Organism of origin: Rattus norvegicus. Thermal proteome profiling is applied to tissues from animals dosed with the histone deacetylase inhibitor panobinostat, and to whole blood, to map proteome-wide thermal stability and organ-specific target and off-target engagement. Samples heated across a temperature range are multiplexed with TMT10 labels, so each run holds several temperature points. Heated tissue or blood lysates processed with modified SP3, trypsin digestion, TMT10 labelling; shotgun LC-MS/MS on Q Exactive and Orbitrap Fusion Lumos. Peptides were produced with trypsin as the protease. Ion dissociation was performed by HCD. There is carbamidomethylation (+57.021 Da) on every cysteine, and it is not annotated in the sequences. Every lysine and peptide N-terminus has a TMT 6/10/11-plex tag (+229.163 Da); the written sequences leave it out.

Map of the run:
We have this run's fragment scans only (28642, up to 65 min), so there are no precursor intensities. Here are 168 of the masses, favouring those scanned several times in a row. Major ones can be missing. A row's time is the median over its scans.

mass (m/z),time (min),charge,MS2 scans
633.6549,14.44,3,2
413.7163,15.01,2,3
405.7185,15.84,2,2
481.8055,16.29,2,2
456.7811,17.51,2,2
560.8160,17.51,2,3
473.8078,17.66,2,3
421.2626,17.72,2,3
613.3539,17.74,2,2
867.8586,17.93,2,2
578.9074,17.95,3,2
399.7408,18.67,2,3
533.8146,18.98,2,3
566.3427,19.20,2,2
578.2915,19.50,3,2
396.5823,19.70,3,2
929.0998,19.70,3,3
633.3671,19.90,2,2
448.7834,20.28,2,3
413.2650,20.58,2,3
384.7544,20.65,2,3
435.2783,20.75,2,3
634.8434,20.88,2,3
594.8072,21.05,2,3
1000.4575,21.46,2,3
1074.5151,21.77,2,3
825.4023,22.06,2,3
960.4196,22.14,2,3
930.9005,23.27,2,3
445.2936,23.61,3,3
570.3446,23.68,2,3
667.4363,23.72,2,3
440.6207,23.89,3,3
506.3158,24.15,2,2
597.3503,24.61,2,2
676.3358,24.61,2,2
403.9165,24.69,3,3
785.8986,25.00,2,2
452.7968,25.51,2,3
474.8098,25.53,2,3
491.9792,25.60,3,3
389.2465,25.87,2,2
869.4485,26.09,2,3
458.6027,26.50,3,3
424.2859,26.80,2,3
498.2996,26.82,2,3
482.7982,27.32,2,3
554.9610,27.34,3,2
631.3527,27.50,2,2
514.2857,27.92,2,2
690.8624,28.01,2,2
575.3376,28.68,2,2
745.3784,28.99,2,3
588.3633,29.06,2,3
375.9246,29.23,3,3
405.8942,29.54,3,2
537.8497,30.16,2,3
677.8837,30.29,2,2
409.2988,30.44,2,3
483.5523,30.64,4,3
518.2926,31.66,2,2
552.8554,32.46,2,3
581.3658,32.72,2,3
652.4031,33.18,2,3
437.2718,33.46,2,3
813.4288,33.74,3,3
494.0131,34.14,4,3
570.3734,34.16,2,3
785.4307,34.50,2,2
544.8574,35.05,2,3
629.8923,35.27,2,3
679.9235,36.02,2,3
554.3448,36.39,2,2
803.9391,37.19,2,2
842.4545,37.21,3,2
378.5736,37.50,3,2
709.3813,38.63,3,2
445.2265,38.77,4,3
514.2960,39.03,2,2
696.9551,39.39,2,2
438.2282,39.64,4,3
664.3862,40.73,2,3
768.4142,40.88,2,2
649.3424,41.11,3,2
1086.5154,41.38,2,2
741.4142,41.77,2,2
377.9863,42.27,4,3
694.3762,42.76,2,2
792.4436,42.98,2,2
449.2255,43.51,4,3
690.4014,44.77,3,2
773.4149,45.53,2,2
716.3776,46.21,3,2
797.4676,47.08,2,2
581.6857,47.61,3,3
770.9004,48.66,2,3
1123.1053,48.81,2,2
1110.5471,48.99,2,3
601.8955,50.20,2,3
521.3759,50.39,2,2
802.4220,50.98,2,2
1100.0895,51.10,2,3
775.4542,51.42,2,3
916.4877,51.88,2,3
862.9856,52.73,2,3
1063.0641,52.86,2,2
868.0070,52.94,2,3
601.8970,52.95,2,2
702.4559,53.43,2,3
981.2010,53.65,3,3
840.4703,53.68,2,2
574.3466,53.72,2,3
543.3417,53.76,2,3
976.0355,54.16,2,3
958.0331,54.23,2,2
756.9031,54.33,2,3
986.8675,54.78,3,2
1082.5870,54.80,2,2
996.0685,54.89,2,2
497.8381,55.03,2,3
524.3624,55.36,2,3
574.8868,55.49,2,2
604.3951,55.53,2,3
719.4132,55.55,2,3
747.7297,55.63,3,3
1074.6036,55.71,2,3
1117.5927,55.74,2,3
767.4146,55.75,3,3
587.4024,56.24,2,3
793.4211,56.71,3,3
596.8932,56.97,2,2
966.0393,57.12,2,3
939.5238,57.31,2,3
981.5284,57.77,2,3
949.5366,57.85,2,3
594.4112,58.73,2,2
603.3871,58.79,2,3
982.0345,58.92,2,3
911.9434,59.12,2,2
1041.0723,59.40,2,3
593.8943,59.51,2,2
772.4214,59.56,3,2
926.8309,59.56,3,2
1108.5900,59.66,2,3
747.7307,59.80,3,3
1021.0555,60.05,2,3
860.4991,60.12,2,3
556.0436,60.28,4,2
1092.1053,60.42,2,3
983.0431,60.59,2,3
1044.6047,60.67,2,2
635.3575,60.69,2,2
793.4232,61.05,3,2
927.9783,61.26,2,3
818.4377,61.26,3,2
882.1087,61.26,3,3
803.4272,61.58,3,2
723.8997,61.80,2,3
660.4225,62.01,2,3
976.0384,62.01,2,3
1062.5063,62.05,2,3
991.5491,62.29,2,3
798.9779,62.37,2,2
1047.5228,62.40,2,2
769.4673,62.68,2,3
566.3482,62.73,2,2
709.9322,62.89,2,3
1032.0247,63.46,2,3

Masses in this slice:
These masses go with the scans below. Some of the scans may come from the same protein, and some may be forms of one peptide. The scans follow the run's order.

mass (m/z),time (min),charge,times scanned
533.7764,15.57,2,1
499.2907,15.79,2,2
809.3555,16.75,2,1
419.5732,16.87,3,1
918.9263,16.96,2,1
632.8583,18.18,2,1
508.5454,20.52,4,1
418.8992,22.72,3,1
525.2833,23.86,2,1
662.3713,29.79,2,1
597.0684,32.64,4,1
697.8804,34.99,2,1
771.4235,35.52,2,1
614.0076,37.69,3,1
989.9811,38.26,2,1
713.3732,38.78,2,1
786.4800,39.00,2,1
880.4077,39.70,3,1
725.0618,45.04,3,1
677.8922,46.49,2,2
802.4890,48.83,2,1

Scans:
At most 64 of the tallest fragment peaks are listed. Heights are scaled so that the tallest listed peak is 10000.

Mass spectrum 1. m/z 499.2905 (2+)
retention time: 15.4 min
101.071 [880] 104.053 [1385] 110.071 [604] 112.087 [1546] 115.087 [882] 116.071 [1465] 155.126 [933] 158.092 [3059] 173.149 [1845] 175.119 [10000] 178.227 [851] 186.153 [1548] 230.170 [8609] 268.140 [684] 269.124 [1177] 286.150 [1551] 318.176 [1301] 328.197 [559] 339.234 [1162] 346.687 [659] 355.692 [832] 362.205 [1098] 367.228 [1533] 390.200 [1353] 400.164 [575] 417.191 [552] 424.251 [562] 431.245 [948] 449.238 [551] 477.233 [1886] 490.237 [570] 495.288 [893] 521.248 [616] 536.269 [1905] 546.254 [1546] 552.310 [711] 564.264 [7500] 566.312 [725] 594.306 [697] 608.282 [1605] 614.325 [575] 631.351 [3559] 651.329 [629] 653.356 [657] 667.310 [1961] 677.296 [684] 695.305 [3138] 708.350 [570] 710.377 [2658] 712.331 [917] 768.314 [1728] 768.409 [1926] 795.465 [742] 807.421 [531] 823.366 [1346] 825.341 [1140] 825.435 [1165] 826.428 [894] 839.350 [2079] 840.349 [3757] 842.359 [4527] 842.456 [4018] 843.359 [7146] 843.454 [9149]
Best match: HGAGTGLR [99%]
Source protein: B-TFIID TATA-box binding protein associated factor 1 (Btaf1, F1LW16)
Explained peaks: 110.071 = immonium H, 112.087 = immonium R-NH3, 158.092 = y1-NH3, 175.119 = y1, 230.170 = tag ion, 318.176 = b5-H2O^2, 328.197 = y3-NH3, 339.234 = a1, 346.687 = b6-H2O^2, 355.692 = b6^2, 367.228 = b1, 424.251 = b2, 495.288 = b3, 552.310 = b4, 614.325 = y7-NH3, 631.351 = y7, 653.356 = b5, 710.377 = b6

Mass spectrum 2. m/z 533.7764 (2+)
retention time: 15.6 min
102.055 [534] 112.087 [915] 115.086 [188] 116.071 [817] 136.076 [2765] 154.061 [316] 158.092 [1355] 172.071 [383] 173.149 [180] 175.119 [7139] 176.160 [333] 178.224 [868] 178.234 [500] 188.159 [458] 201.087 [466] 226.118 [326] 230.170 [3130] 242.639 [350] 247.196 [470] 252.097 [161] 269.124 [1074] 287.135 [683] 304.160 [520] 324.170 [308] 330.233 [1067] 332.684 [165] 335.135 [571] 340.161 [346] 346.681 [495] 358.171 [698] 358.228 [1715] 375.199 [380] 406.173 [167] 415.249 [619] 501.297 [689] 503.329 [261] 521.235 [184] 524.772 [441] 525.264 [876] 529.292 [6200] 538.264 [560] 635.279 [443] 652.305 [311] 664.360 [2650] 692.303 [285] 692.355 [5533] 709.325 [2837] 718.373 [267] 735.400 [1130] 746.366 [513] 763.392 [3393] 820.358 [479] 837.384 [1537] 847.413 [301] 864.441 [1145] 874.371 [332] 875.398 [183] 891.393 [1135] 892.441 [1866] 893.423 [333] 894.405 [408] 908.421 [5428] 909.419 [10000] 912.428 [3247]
Best match: QGNYAER [99%]
Source protein: Histone H2A type 4 (Q00728)
Explained peaks: 102.055 = immonium E, 112.087 = immonium R-NH3, 136.076 = immonium Y, 158.092 = y1-NH3, 172.071 = int(GN), 175.119 = y1, 201.087 = int(AE), 230.170 = tag ion, 287.135 = y2-NH3, 304.160 = y2, 330.233 = a1, 335.135 = int(GNY), 358.171 = y3-NH3, 358.228 = b1, 375.199 = y3, 406.173 = int(GNYA), 415.249 = b2, 501.297 = a3, 521.235 = y4-NH3, 524.772 = parent-H2O^2, 525.264 = parent-NH3^2, 529.292 = b3, 538.264 = y4, 635.279 = y5-NH3, 652.305 = y5, 664.360 = a4, 692.303 = y6-NH3, 692.355 = b4, 709.325 = y6, 735.400 = a5, 746.366 = b5-NH3, 763.392 = b5, 864.441 = a6, 892.441 = b6

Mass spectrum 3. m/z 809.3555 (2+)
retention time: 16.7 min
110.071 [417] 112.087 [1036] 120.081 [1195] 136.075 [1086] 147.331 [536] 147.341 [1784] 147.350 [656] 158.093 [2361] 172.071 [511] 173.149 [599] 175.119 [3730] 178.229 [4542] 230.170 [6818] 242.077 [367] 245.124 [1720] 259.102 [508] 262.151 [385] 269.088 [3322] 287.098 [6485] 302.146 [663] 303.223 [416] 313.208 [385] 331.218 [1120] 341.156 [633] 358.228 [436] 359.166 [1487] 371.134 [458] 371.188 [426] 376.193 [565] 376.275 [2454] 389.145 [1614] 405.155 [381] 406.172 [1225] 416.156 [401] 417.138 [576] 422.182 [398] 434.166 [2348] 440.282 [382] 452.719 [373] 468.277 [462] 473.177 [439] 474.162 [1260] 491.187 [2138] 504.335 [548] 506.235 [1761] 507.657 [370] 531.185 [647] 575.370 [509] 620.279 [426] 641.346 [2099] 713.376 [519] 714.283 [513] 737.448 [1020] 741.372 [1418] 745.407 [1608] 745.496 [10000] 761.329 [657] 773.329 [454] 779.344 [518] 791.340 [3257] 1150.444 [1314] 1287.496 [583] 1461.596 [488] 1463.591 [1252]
Best match: THGSEYYECSR [90%]
Source protein: E3 ubiquitin-protein ligase ARIH2 (Arih2, A0A8I6A0Y1)
Explained peaks: 110.071 = immonium H, 112.087 = immonium R-NH3, 136.075 = immonium Y, 158.093 = y1-NH3, 175.119 = y1, 230.170 = tag ion, 245.124 = y2-NH3, 262.151 = y2, 303.223 = a1, 331.218 = b1, 371.188 = b5^2, 405.155 = y3-NH3, 422.182 = y3, 440.282 = a2, 452.719 = b6^2, 468.277 = b2, 713.376 = a5, 714.283 = y5, 741.372 = b5, 1150.444 = y9, 1287.496 = y10

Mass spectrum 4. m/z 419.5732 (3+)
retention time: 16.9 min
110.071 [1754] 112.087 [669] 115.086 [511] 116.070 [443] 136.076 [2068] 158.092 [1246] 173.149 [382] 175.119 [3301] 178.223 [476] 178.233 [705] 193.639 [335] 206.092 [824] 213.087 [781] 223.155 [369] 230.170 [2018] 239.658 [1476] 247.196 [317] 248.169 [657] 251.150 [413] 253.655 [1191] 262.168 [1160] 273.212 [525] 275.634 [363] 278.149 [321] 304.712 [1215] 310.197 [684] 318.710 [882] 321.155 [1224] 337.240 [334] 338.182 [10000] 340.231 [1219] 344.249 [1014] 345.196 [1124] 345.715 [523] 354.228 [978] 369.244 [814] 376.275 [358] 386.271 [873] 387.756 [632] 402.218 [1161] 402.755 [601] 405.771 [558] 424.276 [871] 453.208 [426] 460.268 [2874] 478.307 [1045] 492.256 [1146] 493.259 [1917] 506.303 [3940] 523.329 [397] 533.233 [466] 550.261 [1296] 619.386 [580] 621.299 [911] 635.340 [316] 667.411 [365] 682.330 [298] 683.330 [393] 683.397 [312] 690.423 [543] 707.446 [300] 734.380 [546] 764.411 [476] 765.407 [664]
Best match: RHLAPDYR [99%]
Source protein: Glycine amidinotransferase, mitochondrial (Gatm, P50442)
Explained peaks: 110.071 = immonium H, 112.087 = immonium R-NH3, 136.076 = immonium Y, 158.092 = y1-NH3, 175.119 = y1, 193.639 = b1^2, 213.087 = int(PD), 223.155 = int(HL-CO), 230.170 = tag ion, 251.150 = int(HL), 253.655 = b2-NH3^2, 262.168 = b2^2, 275.634 = y4^2, 310.197 = b3-NH3^2, 318.710 = b3^2, 321.155 = y2-NH3, 338.182 = y2, 345.715 = b4-NH3^2, 354.228 = b4^2, 386.271 = b1, 402.755 = b5^2, 453.208 = y3, 460.268 = b6^2, 506.303 = b2-NH3, 523.329 = b2, 533.233 = y4-NH3, 550.261 = y4, 619.386 = b3-NH3, 621.299 = y5, 690.423 = b4-NH3, 707.446 = b4, 734.380 = y6

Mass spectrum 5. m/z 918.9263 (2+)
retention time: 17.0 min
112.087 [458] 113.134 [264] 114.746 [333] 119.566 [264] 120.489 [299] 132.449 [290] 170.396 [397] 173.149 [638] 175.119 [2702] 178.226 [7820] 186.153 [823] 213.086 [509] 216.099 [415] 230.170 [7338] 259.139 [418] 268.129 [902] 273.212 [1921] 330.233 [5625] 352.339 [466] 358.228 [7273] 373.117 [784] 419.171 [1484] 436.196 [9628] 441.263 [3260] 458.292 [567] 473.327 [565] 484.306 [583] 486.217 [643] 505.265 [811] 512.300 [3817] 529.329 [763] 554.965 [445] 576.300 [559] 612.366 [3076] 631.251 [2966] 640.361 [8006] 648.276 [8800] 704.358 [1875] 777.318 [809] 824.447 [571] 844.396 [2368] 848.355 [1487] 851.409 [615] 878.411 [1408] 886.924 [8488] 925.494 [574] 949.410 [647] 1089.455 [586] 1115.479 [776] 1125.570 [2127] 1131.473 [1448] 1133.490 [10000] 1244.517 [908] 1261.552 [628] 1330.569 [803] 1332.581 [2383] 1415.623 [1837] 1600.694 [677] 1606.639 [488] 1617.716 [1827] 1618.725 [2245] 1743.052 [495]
Best match: QM[+15.9949]AQPSTAEPDCTR [99%]
Source protein: TBC1 domain family member 1 (Tbc1d1, A0A8I5ZMX5)
Explained peaks: 112.087 = immonium R-NH3, 175.119 = y1, 213.086 = int(PD), 230.170 = tag ion, 259.139 = y2-NH3, 330.233 = a1, 358.228 = b1, 373.117 = int(PDC), 419.171 = y3-NH3, 436.196 = y3, 441.263 = b2-CH4SO, 486.217 = int(PSTAE), 505.265 = b2, 512.300 = b3-CH4SO, 576.300 = b3, 631.251 = y5-NH3, 640.361 = b4-CH4SO, 648.276 = y5, 704.358 = b4, 777.318 = y6, 824.447 = b6-CH4SO, 848.355 = y7, 886.924 = parent-CH4SO^2, 925.494 = b7-CH4SO, 949.410 = y8, 1115.479 = y10-H2O, 1125.570 = b9-CH4SO, 1133.490 = y10, 1244.517 = y11-NH3, 1261.552 = y11, 1332.581 = y12, 1415.623 = y13-CH4SO

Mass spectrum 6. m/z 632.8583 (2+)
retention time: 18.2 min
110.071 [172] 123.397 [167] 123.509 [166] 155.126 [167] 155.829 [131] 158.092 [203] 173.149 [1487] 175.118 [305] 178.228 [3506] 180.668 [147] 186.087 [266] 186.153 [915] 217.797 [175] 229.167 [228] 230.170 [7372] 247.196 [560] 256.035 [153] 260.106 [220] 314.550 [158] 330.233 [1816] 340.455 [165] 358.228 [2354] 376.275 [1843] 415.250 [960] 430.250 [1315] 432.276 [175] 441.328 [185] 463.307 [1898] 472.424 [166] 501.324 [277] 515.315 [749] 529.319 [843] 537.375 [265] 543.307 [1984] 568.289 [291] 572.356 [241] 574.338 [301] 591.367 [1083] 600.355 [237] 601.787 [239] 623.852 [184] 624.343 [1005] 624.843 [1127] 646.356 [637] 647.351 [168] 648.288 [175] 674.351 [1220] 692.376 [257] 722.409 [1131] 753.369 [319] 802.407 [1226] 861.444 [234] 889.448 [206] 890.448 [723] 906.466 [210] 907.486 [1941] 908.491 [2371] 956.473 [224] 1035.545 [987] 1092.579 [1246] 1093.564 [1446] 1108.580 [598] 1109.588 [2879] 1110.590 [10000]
Best match: QGQMQSK [99%]
Source protein: B-TFIID TATA-box binding protein associated factor 1 (Btaf1, F1LW16)
Explained peaks: 230.170 = tag ion, 330.233 = a1, 358.228 = b1, 376.275 = y1, 415.250 = b2, 463.307 = y2, 515.315 = a3, 543.307 = b3, 574.338 = y3-NH3, 591.367 = y3, 623.852 = parent-H2O^2, 624.343 = parent-NH3^2, 624.843 = parent-NH3^2 13C, 646.356 = a4, 674.351 = b4, 722.409 = y4, 802.407 = b5, 861.444 = a6, 889.448 = b6, 890.448 = y6-NH3, 907.486 = y6

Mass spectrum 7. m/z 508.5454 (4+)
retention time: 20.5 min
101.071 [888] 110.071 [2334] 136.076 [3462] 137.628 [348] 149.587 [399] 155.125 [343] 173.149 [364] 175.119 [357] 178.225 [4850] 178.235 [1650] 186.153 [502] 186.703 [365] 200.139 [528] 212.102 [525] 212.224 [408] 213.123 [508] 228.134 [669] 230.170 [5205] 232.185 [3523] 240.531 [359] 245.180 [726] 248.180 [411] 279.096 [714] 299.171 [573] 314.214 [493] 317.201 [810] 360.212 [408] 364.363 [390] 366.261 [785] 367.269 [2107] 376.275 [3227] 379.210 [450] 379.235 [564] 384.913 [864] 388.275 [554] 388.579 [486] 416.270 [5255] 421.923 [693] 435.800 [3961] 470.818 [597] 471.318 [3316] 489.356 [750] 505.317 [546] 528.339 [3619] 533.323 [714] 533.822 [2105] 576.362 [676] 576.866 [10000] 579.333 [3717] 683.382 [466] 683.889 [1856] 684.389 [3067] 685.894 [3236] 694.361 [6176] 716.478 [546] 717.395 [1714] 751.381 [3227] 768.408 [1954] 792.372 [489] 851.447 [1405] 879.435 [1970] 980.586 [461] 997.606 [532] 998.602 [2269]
Best match: SVYDGQPNAHKK [99%]
Source protein: Exocyst complex component 6 (Exoc6, O54923)
Explained peaks: 101.071 = immonium Q, 110.071 = immonium H, 136.076 = immonium Y, 212.102 = int(PN), 230.170 = tag ion, 245.180 = y2^3, 279.096 = int(YD), 317.201 = b1, 367.269 = y2^2, 376.275 = y1, 384.913 = y6^3, 388.275 = a2, 416.270 = b2, 435.800 = y3^2, 471.318 = y4^2, 528.339 = y5^2, 576.866 = y6^2, 579.333 = b3, 694.361 = b4, 751.381 = b5, 851.447 = a6, 879.435 = b6

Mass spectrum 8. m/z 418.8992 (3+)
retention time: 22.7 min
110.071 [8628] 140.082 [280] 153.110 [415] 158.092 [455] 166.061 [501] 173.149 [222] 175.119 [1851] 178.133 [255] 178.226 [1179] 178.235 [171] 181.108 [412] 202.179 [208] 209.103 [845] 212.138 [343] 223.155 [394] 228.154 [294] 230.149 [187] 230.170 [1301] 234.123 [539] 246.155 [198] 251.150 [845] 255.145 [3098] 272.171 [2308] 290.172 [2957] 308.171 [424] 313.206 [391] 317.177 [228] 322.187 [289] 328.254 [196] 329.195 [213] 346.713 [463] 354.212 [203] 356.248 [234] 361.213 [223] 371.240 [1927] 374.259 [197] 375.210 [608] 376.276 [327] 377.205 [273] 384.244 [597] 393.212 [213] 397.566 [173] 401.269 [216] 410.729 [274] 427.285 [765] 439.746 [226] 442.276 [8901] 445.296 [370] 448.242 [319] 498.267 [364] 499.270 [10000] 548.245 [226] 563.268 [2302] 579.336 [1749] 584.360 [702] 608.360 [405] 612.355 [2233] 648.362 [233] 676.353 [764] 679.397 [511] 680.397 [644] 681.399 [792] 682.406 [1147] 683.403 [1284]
Best match: M[+15.9949]ADLHAVPR [99%]
Source protein: Isoform 2 of Dihydropyrimidinase-related protein 3 (Dpysl3, Q62952-2) (or a close relative)
Explained peaks: 110.071 = immonium H, 158.092 = y1-NH3, 175.119 = y1, 181.108 = int(HA-CO), 209.103 = int(HA), 223.155 = int(LH-CO), 230.170 = tag ion, 251.150 = int(LH), 255.145 = y2-NH3, 272.171 = y2, 290.172 = y5^2, 308.171 = int(HAV), 322.187 = int(LHA), 346.713 = y6^2, 354.212 = y3-NH3, 371.240 = y3, 377.205 = b1, 384.244 = b2-CH4SO, 397.566 = parent-CH4SO^3, 439.746 = y8^2, 442.276 = y4, 448.242 = b2, 499.270 = b3-CH4SO, 563.268 = b3, 579.336 = y5, 612.355 = b4-CH4SO, 648.362 = a4, 676.353 = b4

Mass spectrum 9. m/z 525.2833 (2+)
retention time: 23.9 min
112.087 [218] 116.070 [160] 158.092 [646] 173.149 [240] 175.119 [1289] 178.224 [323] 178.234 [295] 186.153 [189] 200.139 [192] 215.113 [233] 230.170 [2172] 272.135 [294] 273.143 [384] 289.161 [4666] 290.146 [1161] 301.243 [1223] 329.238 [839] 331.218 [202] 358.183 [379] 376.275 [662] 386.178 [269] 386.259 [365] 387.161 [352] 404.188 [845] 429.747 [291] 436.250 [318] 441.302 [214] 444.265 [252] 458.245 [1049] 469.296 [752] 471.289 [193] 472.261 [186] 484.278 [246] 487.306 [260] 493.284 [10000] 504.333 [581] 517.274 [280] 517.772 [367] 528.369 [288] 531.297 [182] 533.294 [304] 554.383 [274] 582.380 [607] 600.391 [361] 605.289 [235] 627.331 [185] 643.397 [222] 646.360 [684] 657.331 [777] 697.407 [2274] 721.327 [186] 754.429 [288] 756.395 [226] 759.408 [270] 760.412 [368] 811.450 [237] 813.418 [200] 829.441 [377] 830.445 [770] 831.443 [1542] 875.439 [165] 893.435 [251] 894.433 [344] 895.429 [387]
Best match: VGM[+15.9949]LN[+0.9840]GGR [98%]
Source protein: SEC23-interacting protein (Sec23ip, A6IA18)
Explained peaks: 112.087 = immonium R-NH3, 158.092 = y1-NH3, 175.119 = y1, 215.113 = y2-NH3, 230.170 = tag ion, 272.135 = y3-NH3, 289.161 = y3, 301.243 = a1, 329.238 = b1, 386.178 = y4-H2O, 386.259 = b2, 387.161 = y4-NH3, 404.188 = y4, 469.296 = b3-CH4SO, 493.284 = parent-CH4SO^2, 517.274 = y5, 533.294 = b3, 582.380 = b4-CH4SO, 657.331 = y7-CH4SO, 697.407 = b5-CH4SO, 721.327 = y7, 754.429 = b6-CH4SO, 811.450 = b7-CH4SO, 875.439 = b7

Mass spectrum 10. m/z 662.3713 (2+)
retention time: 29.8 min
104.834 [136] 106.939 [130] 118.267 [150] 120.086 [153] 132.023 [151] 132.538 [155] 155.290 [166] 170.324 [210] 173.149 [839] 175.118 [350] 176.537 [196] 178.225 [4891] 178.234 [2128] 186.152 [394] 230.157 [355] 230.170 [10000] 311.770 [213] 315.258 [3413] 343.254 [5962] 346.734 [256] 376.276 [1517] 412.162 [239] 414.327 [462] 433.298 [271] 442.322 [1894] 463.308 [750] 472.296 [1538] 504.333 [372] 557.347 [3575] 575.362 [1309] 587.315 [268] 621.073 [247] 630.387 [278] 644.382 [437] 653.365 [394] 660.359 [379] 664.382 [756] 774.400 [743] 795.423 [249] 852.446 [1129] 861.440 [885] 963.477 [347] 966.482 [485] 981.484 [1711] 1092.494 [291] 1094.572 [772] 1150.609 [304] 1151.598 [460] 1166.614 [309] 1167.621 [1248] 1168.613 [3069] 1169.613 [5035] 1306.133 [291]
Best match: IEGMNSSK [99%]
Source protein: TBC1 domain family member 1 (Tbc1d1, A0A8I5ZMX5)
Explained peaks: 230.170 = tag ion, 315.258 = a1, 343.254 = b1, 376.276 = y1, 463.308 = y2, 472.296 = b2, 653.365 = parent-H2O^2, 660.359 = b4, 664.382 = y4, 774.400 = b5, 795.423 = y5, 852.446 = y6, 861.440 = b6, 963.477 = y7-H2O, 981.484 = y7

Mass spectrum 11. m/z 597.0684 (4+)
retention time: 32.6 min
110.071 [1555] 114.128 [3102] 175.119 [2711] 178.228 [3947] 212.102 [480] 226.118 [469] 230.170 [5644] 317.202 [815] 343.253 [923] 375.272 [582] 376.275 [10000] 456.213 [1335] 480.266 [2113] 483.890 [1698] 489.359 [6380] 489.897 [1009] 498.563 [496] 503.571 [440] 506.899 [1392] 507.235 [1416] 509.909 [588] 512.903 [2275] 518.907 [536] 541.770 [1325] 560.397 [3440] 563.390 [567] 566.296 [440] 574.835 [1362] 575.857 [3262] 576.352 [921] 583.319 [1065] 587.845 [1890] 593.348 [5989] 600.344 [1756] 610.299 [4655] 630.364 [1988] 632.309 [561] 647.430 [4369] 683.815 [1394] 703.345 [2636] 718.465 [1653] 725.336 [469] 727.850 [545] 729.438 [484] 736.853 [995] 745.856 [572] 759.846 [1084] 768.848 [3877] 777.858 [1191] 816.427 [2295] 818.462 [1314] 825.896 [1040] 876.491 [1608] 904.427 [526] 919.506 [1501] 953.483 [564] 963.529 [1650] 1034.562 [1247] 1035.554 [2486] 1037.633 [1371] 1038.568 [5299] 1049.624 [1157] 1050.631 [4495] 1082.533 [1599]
Best match: ESEGALHEHM[+15.9949]TSLASALK [99%]
Source protein: E3 ubiquitin-protein ligase ARIH2 (Arih2, A0A8I6A0Y1)
Explained peaks: 110.071 = immonium H, 230.170 = tag ion, 376.275 = y1, 456.213 = b10^3, 489.359 = y2, 489.897 = b11^3, 518.907 = b12^3, 541.770 = b8^2, 560.397 = y3, 574.835 = y9-H2O^2, 610.299 = b9^2, 632.309 = b4, 647.430 = y4, 683.815 = b10^2, 703.345 = b5, 718.465 = y5, 725.336 = b11-H2O^2, 768.848 = b12-H2O^2, 777.858 = b12^2, 816.427 = b6, 904.427 = b15-H2O^2, 953.483 = b7, 1082.533 = b8

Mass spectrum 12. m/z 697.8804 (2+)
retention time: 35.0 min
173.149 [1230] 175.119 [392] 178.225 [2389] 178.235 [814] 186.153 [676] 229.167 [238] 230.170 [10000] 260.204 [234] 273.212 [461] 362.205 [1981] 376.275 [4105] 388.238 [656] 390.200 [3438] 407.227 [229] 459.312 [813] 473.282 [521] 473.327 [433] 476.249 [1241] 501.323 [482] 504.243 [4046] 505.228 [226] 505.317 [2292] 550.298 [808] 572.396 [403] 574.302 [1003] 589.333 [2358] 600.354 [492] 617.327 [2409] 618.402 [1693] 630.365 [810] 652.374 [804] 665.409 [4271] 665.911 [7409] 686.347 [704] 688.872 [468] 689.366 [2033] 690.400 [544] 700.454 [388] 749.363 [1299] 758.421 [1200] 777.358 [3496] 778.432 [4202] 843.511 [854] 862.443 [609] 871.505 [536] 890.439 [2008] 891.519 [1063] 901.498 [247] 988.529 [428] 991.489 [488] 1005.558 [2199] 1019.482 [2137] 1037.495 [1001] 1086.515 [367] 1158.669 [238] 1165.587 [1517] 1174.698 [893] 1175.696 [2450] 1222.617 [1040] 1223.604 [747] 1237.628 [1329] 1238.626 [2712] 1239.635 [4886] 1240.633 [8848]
Best match: CNICIEK [99%]
Source protein: E3 ubiquitin-protein ligase ARIH2 (Arih2, A0A8I6A0Y1)
Explained peaks: 230.170 = tag ion, 362.205 = a1, 376.275 = y1, 390.200 = b1, 476.249 = a2, 504.243 = b2, 505.317 = y2, 589.333 = a3, 617.327 = b3, 618.402 = y3, 688.872 = parent-H2O^2, 689.366 = parent-NH3^2, 749.363 = a4, 777.358 = b4, 778.432 = y4, 862.443 = a5, 890.439 = b5, 891.519 = y5, 988.529 = y6-NH3, 991.489 = a6, 1005.558 = y6, 1019.482 = b6

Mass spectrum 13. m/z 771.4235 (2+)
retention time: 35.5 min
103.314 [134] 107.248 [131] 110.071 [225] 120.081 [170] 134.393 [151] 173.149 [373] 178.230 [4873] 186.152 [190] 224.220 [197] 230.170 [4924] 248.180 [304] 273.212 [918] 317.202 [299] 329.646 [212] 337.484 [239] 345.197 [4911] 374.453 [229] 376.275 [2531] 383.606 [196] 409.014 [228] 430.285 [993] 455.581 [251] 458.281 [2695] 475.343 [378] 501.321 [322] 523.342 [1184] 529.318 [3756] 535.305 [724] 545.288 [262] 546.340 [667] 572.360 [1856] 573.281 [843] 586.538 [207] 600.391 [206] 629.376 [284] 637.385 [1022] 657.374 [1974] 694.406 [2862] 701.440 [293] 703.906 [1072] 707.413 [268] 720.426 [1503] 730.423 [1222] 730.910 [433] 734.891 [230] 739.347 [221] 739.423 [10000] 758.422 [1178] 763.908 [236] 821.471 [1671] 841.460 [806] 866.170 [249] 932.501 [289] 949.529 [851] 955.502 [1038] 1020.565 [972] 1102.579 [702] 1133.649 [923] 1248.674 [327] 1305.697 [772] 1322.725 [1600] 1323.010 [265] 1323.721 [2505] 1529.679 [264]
Best match: DLAQTM[+15.9949]NFK [99%]
Source protein: Cation channel sperm associated auxiliary subunit beta (Catsperb, A0A8I6AWH2)
Explained peaks: 120.081 = immonium F, 230.170 = tag ion, 317.202 = a1, 345.197 = b1, 376.275 = y1, 430.285 = a2, 458.281 = b2, 501.321 = a3, 523.342 = y2, 529.318 = b3, 629.376 = a4, 637.385 = y3, 657.374 = b4, 720.426 = y4-CH4SO, 730.423 = a5, 739.423 = parent-CH4SO^2, 758.422 = b5, 821.471 = y5-CH4SO, 841.460 = b6-CH4SO, 949.529 = y6-CH4SO, 955.502 = b7-CH4SO, 1020.565 = y7-CH4SO, 1133.649 = y8-CH4SO

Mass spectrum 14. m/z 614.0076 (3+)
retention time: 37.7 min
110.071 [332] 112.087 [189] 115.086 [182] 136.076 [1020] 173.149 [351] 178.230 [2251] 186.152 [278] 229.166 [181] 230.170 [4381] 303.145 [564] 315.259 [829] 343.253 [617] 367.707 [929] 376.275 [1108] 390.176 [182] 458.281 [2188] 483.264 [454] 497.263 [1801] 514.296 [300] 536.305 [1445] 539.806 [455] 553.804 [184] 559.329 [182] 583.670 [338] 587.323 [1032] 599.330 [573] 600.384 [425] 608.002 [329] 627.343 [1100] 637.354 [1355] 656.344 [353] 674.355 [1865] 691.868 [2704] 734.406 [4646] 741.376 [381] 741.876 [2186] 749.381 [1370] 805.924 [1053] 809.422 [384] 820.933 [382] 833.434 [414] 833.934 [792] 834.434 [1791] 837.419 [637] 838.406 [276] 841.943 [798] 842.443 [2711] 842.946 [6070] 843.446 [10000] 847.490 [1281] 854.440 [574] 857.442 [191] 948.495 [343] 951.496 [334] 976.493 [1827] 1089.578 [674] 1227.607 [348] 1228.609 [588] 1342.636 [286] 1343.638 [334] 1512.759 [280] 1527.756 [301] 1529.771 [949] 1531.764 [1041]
Best match: IDESYRLPTCK [99%]
Source protein: SEC23-interacting protein (Sec23ip, A6IA18)
Explained peaks: 112.087 = immonium R-NH3, 136.076 = immonium Y, 230.170 = tag ion, 315.259 = a1, 343.253 = b1, 367.707 = y4^2, 376.275 = y1, 458.281 = b2, 497.263 = b6^2, 536.305 = y2, 553.804 = b7^2, 559.329 = a3, 587.323 = b3, 608.002 = parent-H2O^3, 627.343 = y8^2, 637.354 = y3, 656.344 = b4-H2O, 674.355 = b4, 691.868 = y9^2, 734.406 = y4, 749.381 = y10^2, 809.422 = a5, 837.419 = b5, 847.490 = y5, 976.493 = b6-NH3, 1089.578 = b7-NH3

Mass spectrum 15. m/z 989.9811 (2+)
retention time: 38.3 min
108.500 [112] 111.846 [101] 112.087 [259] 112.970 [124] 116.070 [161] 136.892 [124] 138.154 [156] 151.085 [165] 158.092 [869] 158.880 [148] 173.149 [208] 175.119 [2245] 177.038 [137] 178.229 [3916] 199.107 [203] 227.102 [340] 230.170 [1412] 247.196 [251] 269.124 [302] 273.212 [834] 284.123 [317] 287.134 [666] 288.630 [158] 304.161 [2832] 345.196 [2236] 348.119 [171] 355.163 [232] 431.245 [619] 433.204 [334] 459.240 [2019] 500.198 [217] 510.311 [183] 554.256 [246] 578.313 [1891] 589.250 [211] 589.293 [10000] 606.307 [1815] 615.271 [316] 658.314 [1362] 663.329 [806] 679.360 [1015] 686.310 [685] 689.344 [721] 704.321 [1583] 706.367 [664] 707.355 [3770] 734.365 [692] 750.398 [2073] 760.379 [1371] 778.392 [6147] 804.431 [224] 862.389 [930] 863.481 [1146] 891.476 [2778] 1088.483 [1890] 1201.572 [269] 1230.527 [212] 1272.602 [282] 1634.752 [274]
Best match: DNFTAIPEGTN[+0.9840]GVEER [99%]
Source protein: Isoform 2 of Dihydropyrimidinase-related protein 3 (Dpysl3, Q62952-2) (or a close relative)
Explained peaks: 112.087 = immonium R-NH3, 158.092 = y1-NH3, 175.119 = y1, 199.107 = int(PE-CO), 227.102 = int(PE), 230.170 = tag ion, 284.123 = int(PEG), 287.134 = y2-NH3, 304.161 = y2, 345.196 = b1, 431.245 = a2, 433.204 = y3, 459.240 = b2, 500.198 = int(PEGTN[+0.9840]), 578.313 = a3, 589.293 = y5, 606.307 = b3, 679.360 = a4, 686.310 = y6-H2O, 689.344 = b4-H2O, 704.321 = y6, 707.355 = b4, 750.398 = a5, 760.379 = b5-H2O, 778.392 = b5, 862.389 = y8, 863.481 = a6, 891.476 = b6, 1088.483 = y10, 1201.572 = y11, 1272.602 = y12, 1634.752 = y15

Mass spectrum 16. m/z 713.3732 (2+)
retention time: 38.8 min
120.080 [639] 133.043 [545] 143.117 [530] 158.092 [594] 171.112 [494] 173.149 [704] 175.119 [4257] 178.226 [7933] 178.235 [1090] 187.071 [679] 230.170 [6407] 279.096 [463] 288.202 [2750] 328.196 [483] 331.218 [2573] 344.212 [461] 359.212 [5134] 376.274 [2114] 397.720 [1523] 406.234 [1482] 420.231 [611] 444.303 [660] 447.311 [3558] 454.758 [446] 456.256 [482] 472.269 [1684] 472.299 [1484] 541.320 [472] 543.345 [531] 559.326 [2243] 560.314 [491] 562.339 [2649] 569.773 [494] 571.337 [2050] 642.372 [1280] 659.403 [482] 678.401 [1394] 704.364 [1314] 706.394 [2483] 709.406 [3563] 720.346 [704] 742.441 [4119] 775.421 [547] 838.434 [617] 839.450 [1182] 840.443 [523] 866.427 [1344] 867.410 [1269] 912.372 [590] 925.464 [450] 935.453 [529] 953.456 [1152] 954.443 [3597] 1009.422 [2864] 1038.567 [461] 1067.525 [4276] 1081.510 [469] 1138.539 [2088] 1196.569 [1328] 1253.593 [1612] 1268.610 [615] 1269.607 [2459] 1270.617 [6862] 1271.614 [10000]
Best match: EISFCSQGIR [99%]
Source protein: TBC1 domain family member 1 (Tbc1d1, A0A8I5ZMX5)
Explained peaks: 120.080 = immonium F, 133.043 = immonium C(cam), 158.092 = y1-NH3, 175.119 = y1, 230.170 = tag ion, 288.202 = y2, 328.196 = y3-NH3, 331.218 = a1, 359.212 = b1, 444.303 = a2, 456.256 = y4-NH3, 472.299 = b2, 541.320 = b3-H2O, 559.326 = b3, 560.314 = y5, 678.401 = a4, 704.364 = parent-H2O^2, 706.394 = b4, 720.346 = y6, 838.434 = a5, 866.427 = b5, 867.410 = y7, 925.464 = a6, 935.453 = b6-H2O, 953.456 = b6, 954.443 = y8, 1067.525 = y9, 1081.510 = b7, 1138.539 = b8

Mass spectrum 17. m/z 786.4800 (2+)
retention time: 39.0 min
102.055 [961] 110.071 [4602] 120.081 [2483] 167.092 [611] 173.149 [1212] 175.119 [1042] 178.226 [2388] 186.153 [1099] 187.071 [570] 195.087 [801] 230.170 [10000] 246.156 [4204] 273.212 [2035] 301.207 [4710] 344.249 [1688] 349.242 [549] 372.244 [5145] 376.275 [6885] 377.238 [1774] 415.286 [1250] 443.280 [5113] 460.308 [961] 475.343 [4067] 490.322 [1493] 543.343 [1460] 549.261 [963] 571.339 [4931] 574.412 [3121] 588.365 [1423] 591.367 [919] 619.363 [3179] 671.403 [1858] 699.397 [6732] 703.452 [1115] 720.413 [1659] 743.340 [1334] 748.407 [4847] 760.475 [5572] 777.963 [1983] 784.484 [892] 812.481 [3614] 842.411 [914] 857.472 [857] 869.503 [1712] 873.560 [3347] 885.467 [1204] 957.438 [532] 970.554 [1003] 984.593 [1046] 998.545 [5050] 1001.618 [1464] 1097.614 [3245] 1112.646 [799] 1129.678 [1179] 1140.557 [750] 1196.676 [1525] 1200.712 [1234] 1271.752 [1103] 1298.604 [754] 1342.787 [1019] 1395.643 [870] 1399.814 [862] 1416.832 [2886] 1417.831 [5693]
Best match: AAAQQLGEVVK [99%]
Source protein: B-TFIID TATA-box binding protein associated factor 1 (Btaf1, F1LW16)
Explained peaks: 102.055 = immonium E, 187.071 = int(GE), 230.170 = tag ion, 273.212 = a1, 301.207 = b1, 344.249 = a2, 372.244 = b2, 376.275 = y1, 415.286 = a3, 443.280 = b3, 475.343 = y2, 543.343 = a4, 571.339 = b4, 574.412 = y3, 671.403 = a5, 699.397 = b5, 703.452 = y4, 760.475 = y5, 777.963 = parent-NH3^2, 784.484 = a6, 812.481 = b6, 869.503 = b7, 873.560 = y6, 970.554 = a8, 984.593 = y7-NH3, 998.545 = b8, 1001.618 = y7, 1097.614 = b9, 1112.646 = y8-NH3, 1129.678 = y8, 1196.676 = b10, 1200.712 = y9, 1271.752 = y10

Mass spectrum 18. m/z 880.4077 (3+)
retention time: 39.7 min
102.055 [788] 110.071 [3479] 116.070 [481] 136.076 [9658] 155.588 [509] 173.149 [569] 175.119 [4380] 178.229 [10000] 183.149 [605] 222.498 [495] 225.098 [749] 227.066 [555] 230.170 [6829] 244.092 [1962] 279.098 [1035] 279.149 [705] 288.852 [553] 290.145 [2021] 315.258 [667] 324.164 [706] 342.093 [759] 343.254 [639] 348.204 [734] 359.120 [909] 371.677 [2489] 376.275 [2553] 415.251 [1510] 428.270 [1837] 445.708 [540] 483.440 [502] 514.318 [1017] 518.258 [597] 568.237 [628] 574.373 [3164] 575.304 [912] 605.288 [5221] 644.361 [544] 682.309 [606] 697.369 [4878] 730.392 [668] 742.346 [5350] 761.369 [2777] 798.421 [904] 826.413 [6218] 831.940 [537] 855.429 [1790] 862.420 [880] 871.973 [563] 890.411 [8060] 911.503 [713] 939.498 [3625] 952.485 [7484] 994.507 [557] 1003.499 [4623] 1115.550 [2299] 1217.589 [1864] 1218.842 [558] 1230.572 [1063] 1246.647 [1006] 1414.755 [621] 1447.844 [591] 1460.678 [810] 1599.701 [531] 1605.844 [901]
Best match: PTM[+15.9949]ADELYDQDYPIHSVEDR [99%]
Source protein: Glycine amidinotransferase, mitochondrial (Gatm, P50442)
Explained peaks: 102.055 = immonium E, 110.071 = immonium H, 136.076 = immonium Y, 175.119 = y1, 225.098 = int(HS), 230.170 = tag ion, 244.092 = int(DQ), 279.098 = int(YD), 290.145 = y2, 324.164 = int(HSV), 348.204 = int(PIH), 359.120 = int(DQD), 371.677 = y6^2, 428.270 = b2, 518.258 = y4, 575.304 = b3, 605.288 = y5, 697.369 = b5-CH4SO, 742.346 = y6, 761.369 = b5, 826.413 = b6-CH4SO, 855.429 = y7, 862.420 = a6, 890.411 = b6, 939.498 = b7-CH4SO, 952.485 = y8, 1003.499 = b7, 1115.550 = y9, 1217.589 = b9-CH4SO, 1230.572 = y10, 1460.678 = b11-CH4SO

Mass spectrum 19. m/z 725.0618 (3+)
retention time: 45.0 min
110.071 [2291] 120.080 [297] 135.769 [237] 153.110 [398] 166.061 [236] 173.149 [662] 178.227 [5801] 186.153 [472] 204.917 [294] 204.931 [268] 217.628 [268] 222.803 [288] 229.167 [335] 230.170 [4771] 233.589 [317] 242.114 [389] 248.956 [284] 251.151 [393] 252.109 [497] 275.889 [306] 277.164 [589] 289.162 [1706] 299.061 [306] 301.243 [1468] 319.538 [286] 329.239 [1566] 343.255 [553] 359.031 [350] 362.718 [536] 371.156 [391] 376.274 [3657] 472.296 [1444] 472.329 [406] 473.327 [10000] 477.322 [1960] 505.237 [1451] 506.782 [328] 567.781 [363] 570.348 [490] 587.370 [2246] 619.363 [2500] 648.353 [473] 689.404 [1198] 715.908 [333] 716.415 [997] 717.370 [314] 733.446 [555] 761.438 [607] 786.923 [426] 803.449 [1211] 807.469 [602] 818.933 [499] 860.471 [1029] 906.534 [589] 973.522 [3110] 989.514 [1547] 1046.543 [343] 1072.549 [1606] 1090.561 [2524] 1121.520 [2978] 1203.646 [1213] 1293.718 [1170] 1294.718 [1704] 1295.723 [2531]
Best match: LEFPSGETIVM[+15.9949]HNPK [99%]
Source protein: SEC23-interacting protein (Sec23ip, A6IA18)
Explained peaks: 110.071 = immonium H, 120.080 = immonium F, 230.170 = tag ion, 242.114 = int(PSG), 252.109 = int(HN), 343.255 = b1, 362.718 = y4^2, 371.156 = int(PSGE), 376.274 = y1, 472.296 = b2, 473.327 = y2, 570.348 = y3-NH3, 587.370 = y3, 619.363 = b3, 648.353 = y9-H2O^2, 716.415 = b4, 803.449 = b5, 807.469 = y5-CH4SO, 860.471 = b6, 906.534 = y6-CH4SO, 989.514 = b7, 1072.549 = b8-H2O, 1090.561 = b8, 1203.646 = b9

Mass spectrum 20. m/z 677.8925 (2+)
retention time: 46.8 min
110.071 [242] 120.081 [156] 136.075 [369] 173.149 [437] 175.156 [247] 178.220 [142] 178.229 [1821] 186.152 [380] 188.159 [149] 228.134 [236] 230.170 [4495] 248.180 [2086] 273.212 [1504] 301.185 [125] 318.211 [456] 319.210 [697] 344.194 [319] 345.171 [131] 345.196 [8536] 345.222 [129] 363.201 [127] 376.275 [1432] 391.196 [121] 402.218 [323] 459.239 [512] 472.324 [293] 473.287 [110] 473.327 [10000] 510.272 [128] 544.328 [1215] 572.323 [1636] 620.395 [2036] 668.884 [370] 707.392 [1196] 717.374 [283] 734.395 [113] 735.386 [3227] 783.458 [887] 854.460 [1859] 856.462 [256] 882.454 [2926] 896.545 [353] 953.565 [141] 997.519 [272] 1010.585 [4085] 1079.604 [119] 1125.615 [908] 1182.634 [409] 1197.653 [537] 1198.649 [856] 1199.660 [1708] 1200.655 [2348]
Best match: N[+0.9840]GGLYFPK [99%]
Source protein: Glycine amidinotransferase, mitochondrial (Gatm, P50442)
Explained peaks: 120.081 = immonium F, 136.075 = immonium Y, 228.134 = int(GGL), 230.170 = tag ion, 345.196 = b1, 376.275 = y1, 391.196 = int(GGLY), 402.218 = b2, 459.239 = b3, 473.327 = y2, 544.328 = a4, 572.323 = b4, 620.395 = y3, 668.884 = parent-H2O^2, 707.392 = a5, 717.374 = b5-H2O, 735.386 = b5, 783.458 = y4, 854.460 = a6, 882.454 = b6, 896.545 = y5, 953.565 = y6, 1010.585 = y7

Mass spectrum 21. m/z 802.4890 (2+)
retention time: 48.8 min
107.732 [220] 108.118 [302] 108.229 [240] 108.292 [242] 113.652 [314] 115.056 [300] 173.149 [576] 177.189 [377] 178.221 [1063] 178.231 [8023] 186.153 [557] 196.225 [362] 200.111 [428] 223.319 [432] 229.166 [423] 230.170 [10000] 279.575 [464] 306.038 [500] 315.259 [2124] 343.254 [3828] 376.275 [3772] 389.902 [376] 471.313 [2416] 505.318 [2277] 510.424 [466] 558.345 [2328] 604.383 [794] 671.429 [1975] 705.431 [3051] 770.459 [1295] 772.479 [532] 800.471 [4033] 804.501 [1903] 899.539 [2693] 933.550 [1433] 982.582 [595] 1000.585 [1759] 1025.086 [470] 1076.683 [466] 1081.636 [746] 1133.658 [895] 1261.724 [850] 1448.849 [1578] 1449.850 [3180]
Best match: IQSLEVTVEK [99%]
Source protein: TBC1 domain family member 1 (Tbc1d1, A0A8I5ZMX5)
Explained peaks: 230.170 = tag ion, 315.259 = a1, 343.254 = b1, 376.275 = y1, 471.313 = b2, 505.318 = y2, 558.345 = b3, 604.383 = y3, 671.429 = b4, 705.431 = y4, 772.479 = a5, 800.471 = b5, 804.501 = y5, 899.539 = b6, 933.550 = y6, 982.582 = b7-H2O, 1000.585 = b7, 1081.636 = b8-H2O, 1133.658 = y8, 1261.724 = y9

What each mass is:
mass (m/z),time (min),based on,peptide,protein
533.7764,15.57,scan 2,QGNYAER,Histone H2A type 4 (Q00728)
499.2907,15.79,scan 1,HGAGTGLR,Btaf1
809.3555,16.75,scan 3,THGSEYYECSR,Arih2
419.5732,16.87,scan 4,RHLAPDYR,Gatm
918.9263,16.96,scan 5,QM[+15.9949]AQPSTAEPDCTR,Tbc1d1
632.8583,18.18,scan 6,QGQMQSK,Btaf1
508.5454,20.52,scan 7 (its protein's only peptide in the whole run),SVYDGQPNAHKK,Exoc6 (rests on one peptide)
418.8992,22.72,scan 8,M[+15.9949]ADLHAVPR,Dpysl3 (or a close relative)
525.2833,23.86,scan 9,VGM[+15.9949]LN[+0.9840]GGR,Sec23ip
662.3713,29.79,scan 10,IEGMNSSK,Tbc1d1
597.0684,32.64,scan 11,ESEGALHEHM[+15.9949]TSLASALK,Arih2
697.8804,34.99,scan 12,CNICIEK,Arih2
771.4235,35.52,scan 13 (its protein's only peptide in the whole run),DLAQTM[+15.9949]NFK,Catsperb (rests on one peptide)
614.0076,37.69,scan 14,IDESYRLPTCK,Sec23ip
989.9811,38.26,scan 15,DNFTAIPEGTN[+0.9840]GVEER,Dpysl3 (or a close relative)
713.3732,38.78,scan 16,EISFCSQGIR,Tbc1d1
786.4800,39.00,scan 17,AAAQQLGEVVK,Btaf1
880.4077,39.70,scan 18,PTM[+15.9949]ADELYDQDYPIHSVEDR,Gatm
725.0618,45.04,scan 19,LEFPSGETIVM[+15.9949]HNPK,Sec23ip
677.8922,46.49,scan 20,N[+0.9840]GGLYFPK,Gatm
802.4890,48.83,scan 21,IQSLEVTVEK,Tbc1d1

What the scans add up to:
- Scans 1, 6 and 17: 3 peptides of B-TFIID TATA-box binding protein associated factor 1 (Btaf1, F1LW16). These scans cover residues 31-41, 309-316 and 650-656 of its 1855 residues.
- Scans 3, 11 and 12: 3 peptides of E3 ubiquitin-protein ligase ARIH2 (Arih2, A0A8I6A0Y1). These scans cover residues 67-84, 303-309 and 335-345 of its 496 residues.
- Scans 4, 18 and 20: 3 peptides of Glycine amidinotransferase, mitochondrial (Gatm, P50442). These scans cover residues 110-117, 216-235 and 283-290 of its 423 residues.
- Scans 5, 10, 16 and 21: 4 peptides of TBC1 domain family member 1 (Tbc1d1, A0A8I5ZMX5). These scans cover residues 310-319, 396-403, 1197-1206 and 1238-1251 of its 1257 residues.
- Scans 8 and 15: 2 peptides of Isoform 2 of Dihydropyrimidinase-related protein 3 (Dpysl3, Q62952-2). These scans cover residues 459-474 and 601-609 of its 683 residues. Each could also come from a close relative.
- Scans 9, 14 and 19: 3 peptides of SEC23-interacting protein (Sec23ip, A6IA18). These scans cover residues 380-394, 804-814 and 944-951 of its 1005 residues.